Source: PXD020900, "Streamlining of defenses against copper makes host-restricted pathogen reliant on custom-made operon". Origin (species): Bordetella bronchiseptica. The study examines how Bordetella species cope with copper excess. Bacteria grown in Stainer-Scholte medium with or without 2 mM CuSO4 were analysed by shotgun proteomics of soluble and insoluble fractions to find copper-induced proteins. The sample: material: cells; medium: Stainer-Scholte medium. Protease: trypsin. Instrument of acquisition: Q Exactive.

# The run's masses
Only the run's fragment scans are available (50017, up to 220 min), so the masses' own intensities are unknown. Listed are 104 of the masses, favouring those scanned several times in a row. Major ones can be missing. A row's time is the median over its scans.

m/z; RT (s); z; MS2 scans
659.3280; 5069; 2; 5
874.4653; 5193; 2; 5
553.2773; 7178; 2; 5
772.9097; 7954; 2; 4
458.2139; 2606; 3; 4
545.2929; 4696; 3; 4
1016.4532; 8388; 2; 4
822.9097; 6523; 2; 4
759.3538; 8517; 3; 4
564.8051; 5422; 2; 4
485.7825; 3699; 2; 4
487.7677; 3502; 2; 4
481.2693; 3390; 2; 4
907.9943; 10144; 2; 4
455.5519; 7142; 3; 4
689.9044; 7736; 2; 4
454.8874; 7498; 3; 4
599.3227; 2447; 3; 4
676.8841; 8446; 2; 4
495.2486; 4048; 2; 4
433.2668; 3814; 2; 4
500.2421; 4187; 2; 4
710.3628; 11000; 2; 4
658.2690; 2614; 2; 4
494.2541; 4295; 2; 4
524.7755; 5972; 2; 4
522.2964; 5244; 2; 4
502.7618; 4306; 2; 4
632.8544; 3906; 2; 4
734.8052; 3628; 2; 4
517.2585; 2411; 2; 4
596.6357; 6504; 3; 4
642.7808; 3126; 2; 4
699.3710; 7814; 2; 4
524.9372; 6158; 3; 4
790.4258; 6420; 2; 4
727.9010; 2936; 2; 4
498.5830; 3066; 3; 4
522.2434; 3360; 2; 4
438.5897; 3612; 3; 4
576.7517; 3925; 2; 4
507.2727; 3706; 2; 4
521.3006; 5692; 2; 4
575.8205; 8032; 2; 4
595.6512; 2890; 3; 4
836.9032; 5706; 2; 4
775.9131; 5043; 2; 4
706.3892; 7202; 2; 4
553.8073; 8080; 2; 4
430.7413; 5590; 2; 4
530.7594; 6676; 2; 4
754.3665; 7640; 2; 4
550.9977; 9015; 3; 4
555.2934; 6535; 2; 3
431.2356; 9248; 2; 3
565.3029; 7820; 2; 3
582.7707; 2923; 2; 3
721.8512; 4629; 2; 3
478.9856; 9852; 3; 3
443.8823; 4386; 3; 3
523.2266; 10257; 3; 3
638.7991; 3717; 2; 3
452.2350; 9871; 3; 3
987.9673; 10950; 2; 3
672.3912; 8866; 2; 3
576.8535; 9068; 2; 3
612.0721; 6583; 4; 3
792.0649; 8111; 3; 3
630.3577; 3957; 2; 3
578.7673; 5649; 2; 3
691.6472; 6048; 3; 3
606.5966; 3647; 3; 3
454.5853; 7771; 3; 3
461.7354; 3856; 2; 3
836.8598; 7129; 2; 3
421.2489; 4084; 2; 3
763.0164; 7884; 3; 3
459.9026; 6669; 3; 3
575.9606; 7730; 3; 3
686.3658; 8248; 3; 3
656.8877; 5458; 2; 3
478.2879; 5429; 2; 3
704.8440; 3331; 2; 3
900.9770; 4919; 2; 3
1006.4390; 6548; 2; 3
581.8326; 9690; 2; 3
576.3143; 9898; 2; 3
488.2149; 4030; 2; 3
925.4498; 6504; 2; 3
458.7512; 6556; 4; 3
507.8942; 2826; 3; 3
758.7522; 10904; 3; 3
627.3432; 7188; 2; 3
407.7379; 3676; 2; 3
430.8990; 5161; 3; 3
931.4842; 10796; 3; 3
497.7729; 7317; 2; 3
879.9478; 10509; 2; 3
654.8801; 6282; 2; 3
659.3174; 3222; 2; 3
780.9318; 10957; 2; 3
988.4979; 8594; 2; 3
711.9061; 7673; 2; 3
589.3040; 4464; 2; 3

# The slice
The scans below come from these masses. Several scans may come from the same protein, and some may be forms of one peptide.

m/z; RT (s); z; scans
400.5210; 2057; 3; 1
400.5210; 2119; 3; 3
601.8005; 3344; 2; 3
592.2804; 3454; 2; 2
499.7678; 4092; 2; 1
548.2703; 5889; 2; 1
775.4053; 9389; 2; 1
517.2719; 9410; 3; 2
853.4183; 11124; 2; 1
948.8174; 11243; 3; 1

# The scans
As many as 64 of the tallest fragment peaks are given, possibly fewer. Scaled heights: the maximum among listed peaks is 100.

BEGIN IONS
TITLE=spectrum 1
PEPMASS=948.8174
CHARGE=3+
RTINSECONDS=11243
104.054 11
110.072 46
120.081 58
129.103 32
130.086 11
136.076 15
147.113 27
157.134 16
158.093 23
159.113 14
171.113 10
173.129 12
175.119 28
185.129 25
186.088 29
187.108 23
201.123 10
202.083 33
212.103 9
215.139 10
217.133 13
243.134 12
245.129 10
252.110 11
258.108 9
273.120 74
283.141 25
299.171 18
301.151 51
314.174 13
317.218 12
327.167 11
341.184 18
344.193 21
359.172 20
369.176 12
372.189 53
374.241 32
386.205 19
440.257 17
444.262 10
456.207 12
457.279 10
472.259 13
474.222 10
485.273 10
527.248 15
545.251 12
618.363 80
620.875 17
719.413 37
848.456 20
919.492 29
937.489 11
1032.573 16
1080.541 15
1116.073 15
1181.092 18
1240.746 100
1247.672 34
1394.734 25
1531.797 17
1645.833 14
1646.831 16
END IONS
Fragment matches:
y6 618.363
internal-SNA 273.120
Imm-F 120.081
b4 372.189
b3 301.151
Imm-H 110.072
y7 719.413
y13 1247.672
internal-SN 202.083
y1-H2O 129.103
y4 374.241
y9 919.492
internal-NA 186.088
y1 147.113
b3-H2O 283.141
internal-AL 185.129
y14 1394.734
b2 187.108
internal-NA-CO 158.093
a4 344.193
internal-PFGG 359.172
y8 848.456
internal-SNAL 386.205
internal-NAL 299.171
y15 1531.797
y16 isotope 1646.831
y10 1032.573
internal-AL-CO 157.134
y22++ 1116.073
y21++ 1080.541
y16 1645.833
y3++ 159.113
internal-PF-CO 217.133
internal-ALE 314.174
internal-PFGGI 472.259
y3 317.218
internal-LE 243.134
internal-NH 252.110
y1-NH3 130.086
Imm-M 104.054
internal-LE-CO 215.139
internal-PF 245.129
internal-GI 171.113
a5 457.279
b5 485.273
internal-EAG 258.108
ID: VSNALEAGMVNINHFGSALAETPFGGIK
Est. probability: 0.99
From: Aldehyde dehydrogenase (NAD) family protein (L490_4892, A0ABR4RFT1)

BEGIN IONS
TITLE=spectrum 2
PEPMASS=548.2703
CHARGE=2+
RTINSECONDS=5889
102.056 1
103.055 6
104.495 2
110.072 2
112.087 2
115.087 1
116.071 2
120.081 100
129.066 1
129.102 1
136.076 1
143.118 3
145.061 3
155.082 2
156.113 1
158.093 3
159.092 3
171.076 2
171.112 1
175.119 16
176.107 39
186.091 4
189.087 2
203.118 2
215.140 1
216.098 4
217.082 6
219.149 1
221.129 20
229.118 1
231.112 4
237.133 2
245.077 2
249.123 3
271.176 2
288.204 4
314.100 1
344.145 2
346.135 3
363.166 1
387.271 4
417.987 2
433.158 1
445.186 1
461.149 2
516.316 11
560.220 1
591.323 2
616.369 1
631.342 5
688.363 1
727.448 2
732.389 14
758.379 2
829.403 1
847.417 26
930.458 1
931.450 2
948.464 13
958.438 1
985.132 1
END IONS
Fragment matches:
Imm-F 120.081
y7 847.417
a2 221.129
y1 175.119
y6 732.389
y8 948.464
y4 516.316
internal-TD 217.082
y5 631.342
y2 288.204
y3 387.271
b2-H2O 231.112
b2 249.123
y1-NH3 158.093
internal-DTDE 461.149
internal-TD-CO 189.087
internal-DE 245.077
internal-DEV 344.145
Imm-R-NH3 112.087
y2-NH3 271.176
y8-H2O 930.458
y7-H2O 829.403
Imm-E 102.056
internal-TDTD 433.158
internal-EV 229.118
ID: FTDTDEVLR
Est. probability: 0.99
From: Aldehyde dehydrogenase (NAD) family protein (L490_4892, A0ABR4RFT1)

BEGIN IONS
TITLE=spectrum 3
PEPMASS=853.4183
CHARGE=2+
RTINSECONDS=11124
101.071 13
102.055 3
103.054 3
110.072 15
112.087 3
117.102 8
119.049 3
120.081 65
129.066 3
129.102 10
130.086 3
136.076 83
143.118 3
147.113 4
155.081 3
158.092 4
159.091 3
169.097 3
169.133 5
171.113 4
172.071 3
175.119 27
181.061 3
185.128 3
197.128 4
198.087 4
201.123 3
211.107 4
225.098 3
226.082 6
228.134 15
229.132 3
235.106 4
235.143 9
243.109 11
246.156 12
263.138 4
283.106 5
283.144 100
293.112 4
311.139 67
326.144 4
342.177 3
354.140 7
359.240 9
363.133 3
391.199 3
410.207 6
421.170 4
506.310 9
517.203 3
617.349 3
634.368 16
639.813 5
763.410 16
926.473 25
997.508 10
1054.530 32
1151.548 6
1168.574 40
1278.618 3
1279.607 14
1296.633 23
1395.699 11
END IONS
Fragment matches:
a2 283.144
Imm-Y 136.076
b2 311.139
Imm-F 120.081
y10 1168.574
y9 1054.530
y1 175.119
y7 926.473
y11 1296.633
y5 634.368
y6 763.410
internal-VQ 228.134
y11-NH3 1279.607
Imm-Q 101.071
y2 246.156
y12 1395.699
internal-QN 243.109
y8 997.508
internal-YV-CO 235.143
y3 359.240
y4 506.310
b3 410.207
y10-NH3 1151.548
y11-H2O++ 639.813
internal-YE 293.112
y1-NH3 158.092
internal-YEQ 421.170
internal-AY 235.106
internal-YV 263.138
internal-GA 129.066
y2-NH3 229.132
internal-VQN 342.177
y11-H2O 1278.618
Imm-R-NH3 112.087
internal-NG 172.071
internal-YVQ 391.199
internal-LA 185.128
Imm-E 102.055
ID: FYVQNGAYEQFLAR
Est. probability: 0.99
From: Aldehyde dehydrogenase (NAD) family protein (L490_4892, A0ABR4RFT1)

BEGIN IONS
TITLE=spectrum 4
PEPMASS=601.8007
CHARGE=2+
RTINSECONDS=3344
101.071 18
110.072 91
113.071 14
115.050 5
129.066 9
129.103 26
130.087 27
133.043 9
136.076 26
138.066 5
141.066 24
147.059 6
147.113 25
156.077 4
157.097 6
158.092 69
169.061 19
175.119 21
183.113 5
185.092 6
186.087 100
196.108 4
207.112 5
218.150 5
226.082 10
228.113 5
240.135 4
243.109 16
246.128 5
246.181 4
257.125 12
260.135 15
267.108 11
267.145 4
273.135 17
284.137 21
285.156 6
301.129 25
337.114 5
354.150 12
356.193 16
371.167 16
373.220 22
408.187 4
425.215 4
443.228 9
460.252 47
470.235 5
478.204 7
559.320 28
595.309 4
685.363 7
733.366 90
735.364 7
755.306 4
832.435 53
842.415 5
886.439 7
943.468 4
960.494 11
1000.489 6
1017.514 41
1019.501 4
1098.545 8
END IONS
Fragment matches:
b2 186.087
y6 733.366
a2 158.092
y7 832.435
y4 460.252
y9 1017.514
y5 559.320
y3 373.220
y1 175.119
b2-NH3 169.061
Imm-Q 101.071
b3 243.109
b4 371.167
y3-NH3 356.193
internal-AGQ 257.125
y8 960.494
b3-NH3 226.082
internal-AG 129.066
y4-NH3 443.228
internal-SP-CO 157.097
y9-NH3 1000.489
internal-SP 185.092
internal-GQV 285.156
b5 470.235
y8-NH3 943.468
ID: NAGQVC(+71.04)VSPTR
Est. probability: 0.90
From: Aldehyde dehydrogenase (NAD) family protein (L490_4892, A0ABR4RFT1)

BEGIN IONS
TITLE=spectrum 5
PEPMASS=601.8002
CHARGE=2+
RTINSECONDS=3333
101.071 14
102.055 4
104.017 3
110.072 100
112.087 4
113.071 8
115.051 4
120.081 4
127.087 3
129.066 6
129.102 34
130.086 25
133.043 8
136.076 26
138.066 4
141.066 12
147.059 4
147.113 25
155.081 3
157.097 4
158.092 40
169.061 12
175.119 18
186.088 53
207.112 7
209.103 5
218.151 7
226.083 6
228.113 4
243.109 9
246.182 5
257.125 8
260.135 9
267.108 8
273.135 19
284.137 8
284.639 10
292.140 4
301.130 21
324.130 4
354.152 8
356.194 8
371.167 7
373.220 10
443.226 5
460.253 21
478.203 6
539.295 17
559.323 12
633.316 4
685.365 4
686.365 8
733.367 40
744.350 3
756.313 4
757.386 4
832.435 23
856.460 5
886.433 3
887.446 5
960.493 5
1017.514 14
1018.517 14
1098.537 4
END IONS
Same precursor as scan 4 and at about the same time. The peaks in common include that scan's y1, y3, y4, y5, y6, y7, y8 and y9.
Fragment matches:
b2 186.088
y6 733.367
a2 158.092
y7 832.435
y4 460.253
y1 175.119
Imm-Q 101.071
y9 isotope 1018.517
y9 1017.514
y5 559.323
b2-NH3 169.061
y3 373.220
b3 243.109
y3-NH3 356.194
internal-AGQ 257.125
b4 371.167
b3-NH3 226.083
y8 960.493
y4-NH3 443.226
Imm-R-NH3 112.087
ID: NAGQVC(+71.04)VSPTR
Est. probability: 0.90
From: Aldehyde dehydrogenase (NAD) family protein (L490_4892, A0ABR4RFT1)

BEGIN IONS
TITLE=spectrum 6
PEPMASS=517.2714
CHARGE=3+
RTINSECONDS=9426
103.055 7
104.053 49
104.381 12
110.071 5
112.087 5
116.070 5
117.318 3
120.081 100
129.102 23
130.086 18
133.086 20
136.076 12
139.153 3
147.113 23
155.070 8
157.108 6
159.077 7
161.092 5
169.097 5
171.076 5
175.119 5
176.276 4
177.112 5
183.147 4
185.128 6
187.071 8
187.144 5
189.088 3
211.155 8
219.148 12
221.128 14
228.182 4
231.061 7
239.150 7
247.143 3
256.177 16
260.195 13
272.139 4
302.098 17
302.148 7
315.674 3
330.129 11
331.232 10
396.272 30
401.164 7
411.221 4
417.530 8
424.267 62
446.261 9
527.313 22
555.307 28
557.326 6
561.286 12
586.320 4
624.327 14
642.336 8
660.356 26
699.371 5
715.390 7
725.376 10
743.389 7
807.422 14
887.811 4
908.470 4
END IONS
Fragment matches:
b2-NH3++ 120.081
b4 424.267
Imm-M 104.053
a4 396.272
b5 555.307
y6 660.356
y1 147.113
y1-H2O 129.102
a5 527.313
y1-NH3 130.086
internal-DDA 302.098
b2 256.177
y7 807.422
b6-H2O 624.327
y2 260.195
internal-FV-CO 219.148
y5 561.286
internal-VDD 330.129
b7-H2O 725.376
y3 331.232
y4 446.261
internal-DA 187.071
b6 642.336
internal-DD 231.061
internal-DA-CO 159.077
a7 715.390
internal-VDDA 401.164
b2-NH3 239.150
b7 743.389
internal-AL 185.128
internal-ST-H2O 171.076
internal-PA 169.097
internal-ST-CO 161.092
Imm-R-NH3 112.087
y8 908.470
a2 228.182
y5-H2O++ 272.139
internal-ST 189.088
internal-FV 247.143
ID: RVPAMSTFVDDALK
Est. probability: 0.99
From: Aldehyde dehydrogenase (NAD) family protein (L490_4892, A0ABR4RFT1)

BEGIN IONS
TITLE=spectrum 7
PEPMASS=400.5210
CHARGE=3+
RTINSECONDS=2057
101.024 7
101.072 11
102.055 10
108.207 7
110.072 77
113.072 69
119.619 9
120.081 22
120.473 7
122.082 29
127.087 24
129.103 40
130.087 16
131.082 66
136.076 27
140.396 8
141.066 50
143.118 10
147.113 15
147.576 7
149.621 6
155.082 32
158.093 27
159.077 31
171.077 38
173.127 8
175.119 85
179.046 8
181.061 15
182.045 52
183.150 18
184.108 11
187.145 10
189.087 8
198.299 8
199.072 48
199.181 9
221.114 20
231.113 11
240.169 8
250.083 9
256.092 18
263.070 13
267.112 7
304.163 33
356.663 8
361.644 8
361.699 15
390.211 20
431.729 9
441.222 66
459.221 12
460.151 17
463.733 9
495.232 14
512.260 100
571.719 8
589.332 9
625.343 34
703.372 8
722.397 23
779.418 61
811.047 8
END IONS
Fragment matches:
y4 512.260
y1 175.119
Imm-H 110.072
y3 441.222
a2 131.082
y7 779.418
b2-H2O 141.066
y5 625.343
y2 304.163
internal-GP 155.082
b2 159.077
y1-NH3 158.093
internal-GP-CO 127.087
y6 722.397
y3++ 221.114
y7++ 390.211
b3-H2O 256.092
b5-H2O 460.151
y6++ 361.699
y4-NH3 495.232
internal-DM(+15.99) 263.070
Imm-E 102.055
y8++ 463.733
y8-CH4SO++ 431.729
internal-HE 267.112
ID: GTDM(+15.99)GPLAHER
Est. probability: 0.99
From: Aldehyde dehydrogenase (NAD) family protein (L490_4892, A0ABR4RFT1)

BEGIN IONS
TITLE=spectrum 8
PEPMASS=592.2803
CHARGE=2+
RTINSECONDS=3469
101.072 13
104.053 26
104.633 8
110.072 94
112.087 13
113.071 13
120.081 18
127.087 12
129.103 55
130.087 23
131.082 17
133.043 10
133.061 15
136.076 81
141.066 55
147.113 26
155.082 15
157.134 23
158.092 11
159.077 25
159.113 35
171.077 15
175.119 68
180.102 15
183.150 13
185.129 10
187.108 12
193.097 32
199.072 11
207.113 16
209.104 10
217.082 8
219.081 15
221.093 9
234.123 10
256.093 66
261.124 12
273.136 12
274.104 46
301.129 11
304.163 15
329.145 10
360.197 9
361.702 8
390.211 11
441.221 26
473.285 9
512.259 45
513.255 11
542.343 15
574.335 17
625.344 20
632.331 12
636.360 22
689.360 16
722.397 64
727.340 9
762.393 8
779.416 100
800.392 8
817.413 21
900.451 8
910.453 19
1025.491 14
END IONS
Compared with scan 7, the neutral mass is about 16.00 Da lighter. Recurring here: scan 7's y2, y3, y4, y5, y6, y6++, y7 and y7++.
Fragment matches:
y7 779.416
Imm-H 110.072
y1 175.119
b3-H2O 256.093
y6 722.397
b2-H2O 141.066
b3 274.104
y4 512.259
y3 441.221
Imm-M 104.053
b2 159.077
internal-LA-CO 157.134
y5 625.344
y8 910.453
a2 131.082
internal-GP 155.082
y2 304.163
y9 1025.491
Imm-R-NH3 112.087
internal-GP-CO 127.087
y1-NH3 158.092
internal-TD-H2O 199.072
y7++ 390.211
internal-AH 209.104
internal-LA 185.129
y6++ 361.702
internal-TD 217.082
y7-NH3 762.393
ID: GTDMGPLAHER
Est. probability: 0.99
From: Aldehyde dehydrogenase (NAD) family protein (L490_4892, A0ABR4RFT1)

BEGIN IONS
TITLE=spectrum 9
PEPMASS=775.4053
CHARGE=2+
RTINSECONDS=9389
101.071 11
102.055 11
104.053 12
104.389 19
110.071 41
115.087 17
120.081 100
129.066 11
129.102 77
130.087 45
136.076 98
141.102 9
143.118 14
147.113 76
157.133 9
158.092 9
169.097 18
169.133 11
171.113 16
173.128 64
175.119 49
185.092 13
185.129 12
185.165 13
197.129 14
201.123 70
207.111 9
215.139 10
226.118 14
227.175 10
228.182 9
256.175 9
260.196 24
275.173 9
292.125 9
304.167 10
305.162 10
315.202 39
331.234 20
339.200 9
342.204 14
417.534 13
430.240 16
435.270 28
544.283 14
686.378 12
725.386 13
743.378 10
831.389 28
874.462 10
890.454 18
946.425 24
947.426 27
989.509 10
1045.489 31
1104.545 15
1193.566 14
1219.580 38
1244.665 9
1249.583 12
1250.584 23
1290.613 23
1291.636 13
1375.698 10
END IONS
Same neutral mass as scan 6, in a different charge state. The peaks in common include scan 6's b2, b7, y1, y2 and y3.
Fragment matches:
Imm-F 120.081
y1-H2O 129.102
y1 147.113
y1-NH3 130.087
b11 1219.580
y2 260.196
b12 1290.613
y3 331.234
b8 890.454
b10 1104.545
b7-H2O 725.386
Imm-M 104.053
y13-H2O 1375.698
b7 743.378
b9 989.509
a2 228.182
b2 256.175
ID: RVPAMSTFVDDALK
Est. probability: 0.99
From: Aldehyde dehydrogenase (NAD) family protein (L490_4892, A0ABR4RFT1)
Probable second peptide in the scan: SLVGFVDGTENPTGR, 2+, precursor 774.88. Ions: y1 175.119, b2 201.123, y4 430.240, y5 544.283, y8 831.389, y9 946.425, y10 1045.489, y12 1249.583

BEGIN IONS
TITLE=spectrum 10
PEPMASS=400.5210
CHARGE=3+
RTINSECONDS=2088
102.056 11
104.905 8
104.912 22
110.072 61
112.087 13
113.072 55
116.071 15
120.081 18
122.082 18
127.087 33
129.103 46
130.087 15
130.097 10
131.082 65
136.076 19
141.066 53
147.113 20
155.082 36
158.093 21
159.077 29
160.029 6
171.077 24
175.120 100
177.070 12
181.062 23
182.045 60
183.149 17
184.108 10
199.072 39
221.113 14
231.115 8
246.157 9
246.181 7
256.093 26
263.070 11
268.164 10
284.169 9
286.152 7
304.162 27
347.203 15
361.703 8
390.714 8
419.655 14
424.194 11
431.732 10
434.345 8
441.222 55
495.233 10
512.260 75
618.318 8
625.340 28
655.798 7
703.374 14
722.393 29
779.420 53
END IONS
Same precursor as scan 7. Recurring here: scan 7's y2, y3, y3++, y4, y5, y6, y6++ and y7.
Fragment matches:
y1 175.120
y4 512.260
a2 131.082
Imm-H 110.072
y3 441.222
y7 779.420
b2-H2O 141.066
internal-GP 155.082
internal-GP-CO 127.087
y6 722.393
b2 159.077
y5 625.340
y2 304.162
b3-H2O 256.093
y1-NH3 158.093
y3++ 221.113
Imm-R-NH3 112.087
internal-DM(+15.99) 263.070
y3-NH3 424.194
Imm-E 102.056
internal-GPL 268.164
y4-NH3 495.233
y6++ 361.703
y2-H2O 286.152
ID: GTDM(+15.99)GPLAHER
Est. probability: 0.99
From: Aldehyde dehydrogenase (NAD) family protein (L490_4892, A0ABR4RFT1)

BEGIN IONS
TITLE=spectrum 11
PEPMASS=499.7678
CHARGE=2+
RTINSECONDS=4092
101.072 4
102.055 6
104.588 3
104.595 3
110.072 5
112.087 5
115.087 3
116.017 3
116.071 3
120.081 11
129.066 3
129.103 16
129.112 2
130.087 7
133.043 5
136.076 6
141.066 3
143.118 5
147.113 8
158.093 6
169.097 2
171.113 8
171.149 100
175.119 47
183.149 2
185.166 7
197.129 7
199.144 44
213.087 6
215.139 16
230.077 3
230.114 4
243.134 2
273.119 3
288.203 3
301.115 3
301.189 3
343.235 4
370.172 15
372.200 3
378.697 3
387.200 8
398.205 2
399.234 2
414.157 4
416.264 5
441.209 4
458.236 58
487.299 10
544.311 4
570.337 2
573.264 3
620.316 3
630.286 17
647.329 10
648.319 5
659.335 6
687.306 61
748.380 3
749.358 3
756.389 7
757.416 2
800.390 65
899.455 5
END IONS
Fragment matches:
a2 171.149
y8 800.390
y7 687.306
y4 458.236
y1 175.119
b2 199.144
y6 630.286
y3-NH3 370.172
internal-LG 171.113
y3 387.200
internal-PD 213.087
y1-NH3 158.093
Imm-R-NH3 112.087
y9 899.455
internal-LG-CO 143.118
y4-NH3 441.209
internal-GGD 230.077
y2-NH3 273.119
internal-GGDA 301.115
y5 573.264
internal-AP 169.097
Imm-R 129.112
ID: VVLGGDAPDR
Est. probability: 0.99
From: Aldehyde dehydrogenase (NAD) family protein (L490_4892, A0ABR4RFT1)
Probable second peptide in the scan: TNRFETTC(+57.02)AQLR, 3+, precursor 499.58. Ions: y2 288.203, b3 372.200, y3 416.264, y4 487.299, y5 647.329, y6 748.380, b6 749.358

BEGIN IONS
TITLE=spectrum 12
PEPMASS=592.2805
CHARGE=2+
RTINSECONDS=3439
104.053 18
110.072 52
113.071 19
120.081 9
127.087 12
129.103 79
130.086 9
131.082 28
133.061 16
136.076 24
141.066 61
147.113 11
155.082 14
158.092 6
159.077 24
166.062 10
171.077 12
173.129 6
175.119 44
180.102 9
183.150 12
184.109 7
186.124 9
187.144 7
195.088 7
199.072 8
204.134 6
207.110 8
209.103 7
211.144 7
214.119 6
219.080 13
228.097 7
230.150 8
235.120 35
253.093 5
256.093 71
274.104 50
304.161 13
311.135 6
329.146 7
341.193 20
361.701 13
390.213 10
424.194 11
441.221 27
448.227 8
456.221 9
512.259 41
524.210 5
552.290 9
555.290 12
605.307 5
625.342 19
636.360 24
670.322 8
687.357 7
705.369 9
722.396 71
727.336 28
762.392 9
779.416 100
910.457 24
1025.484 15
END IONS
The same precursor as scan 8. Recurring here: scan 8's y4, y5, y6, y6++, y7, y7++, y8 and y9.
Fragment matches:
y7 779.416
b3-H2O 256.093
y6 722.396
b2-H2O 141.066
Imm-H 110.072
b3 274.104
y1 175.119
y4 512.259
a2 131.082
y3 441.221
b2 159.077
y8 910.457
y5 625.342
Imm-M 104.053
y9 1025.484
internal-GP 155.082
y2 304.161
y6++ 361.701
internal-PL-CO 183.150
internal-GP-CO 127.087
y3-NH3 424.194
y7++ 390.213
y7-NH3 762.392
y6-NH3 705.369
internal-AH 209.103
internal-PL 211.144
y1-NH3 158.092
ID: GTDMGPLAHER
Est. probability: 0.99
From: Aldehyde dehydrogenase (NAD) family protein (L490_4892, A0ABR4RFT1)

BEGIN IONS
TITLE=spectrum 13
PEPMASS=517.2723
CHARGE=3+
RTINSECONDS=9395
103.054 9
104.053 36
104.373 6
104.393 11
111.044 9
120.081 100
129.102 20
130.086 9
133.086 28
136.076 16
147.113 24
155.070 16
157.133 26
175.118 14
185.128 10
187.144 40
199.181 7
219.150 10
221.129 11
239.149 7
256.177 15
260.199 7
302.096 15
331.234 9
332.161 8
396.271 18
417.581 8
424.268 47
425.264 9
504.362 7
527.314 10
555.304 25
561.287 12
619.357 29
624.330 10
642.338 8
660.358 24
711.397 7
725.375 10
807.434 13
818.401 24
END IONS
The same neutral mass as scan 9, in a different charge state and at about the same time. The peaks in common include that scan's b2, y1, y2 and y3.
Fragment matches:
b2-NH3++ 120.081
b4 424.268
Imm-M 104.053
internal-AL-CO 157.133
b5 555.304
y6 660.358
y1 147.113
y1-H2O 129.102
a4 396.271
internal-DDA 302.096
b2 256.177
y7 807.434
y5 561.287
b7-H2O 725.375
a5 527.314
b6-H2O 624.330
internal-AL 185.128
y3 331.234
y1-NH3 130.086
b6 642.338
b2-NH3 239.149
y2 260.199
ID: RVPAMSTFVDDALK
Est. probability: 0.99
From: Aldehyde dehydrogenase (NAD) family protein (L490_4892, A0ABR4RFT1)

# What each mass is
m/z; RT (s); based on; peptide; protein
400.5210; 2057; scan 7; GTDM(+15.99)GPLAHER; Aldehyde dehydrogenase (NAD) family protein (A0ABR4RFT1)
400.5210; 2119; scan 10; GTDM(+15.99)GPLAHER; Aldehyde dehydrogenase (NAD) family protein (A0ABR4RFT1)
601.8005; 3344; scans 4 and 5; NAGQVC(+71.04)VSPTR; Aldehyde dehydrogenase (NAD) family protein (A0ABR4RFT1)
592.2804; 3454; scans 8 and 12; GTDMGPLAHER; Aldehyde dehydrogenase (NAD) family protein (A0ABR4RFT1)
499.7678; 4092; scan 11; VVLGGDAPDR; Aldehyde dehydrogenase (NAD) family protein (A0ABR4RFT1)
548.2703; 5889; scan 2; FTDTDEVLR; Aldehyde dehydrogenase (NAD) family protein (A0ABR4RFT1)
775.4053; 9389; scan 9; RVPAMSTFVDDALK; Aldehyde dehydrogenase (NAD) family protein (A0ABR4RFT1)
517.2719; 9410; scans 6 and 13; RVPAMSTFVDDALK; Aldehyde dehydrogenase (NAD) family protein (A0ABR4RFT1)
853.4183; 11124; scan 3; FYVQNGAYEQFLAR; Aldehyde dehydrogenase (NAD) family protein (A0ABR4RFT1)
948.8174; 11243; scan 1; VSNALEAGMVNINHFGSALAETPFGGIK; Aldehyde dehydrogenase (NAD) family protein (A0ABR4RFT1)

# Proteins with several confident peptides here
- Scans 1, 2, 3, 4, 5, 6, 7, 8, 9, 10, 11, 12 and 13: 7 peptides of Aldehyde dehydrogenase (NAD) family protein (L490_4892, A0ABR4RFT1). These scans cover residues 278-302, 319-343, 348-357, 391-399 and 423-450 of its 475 residues.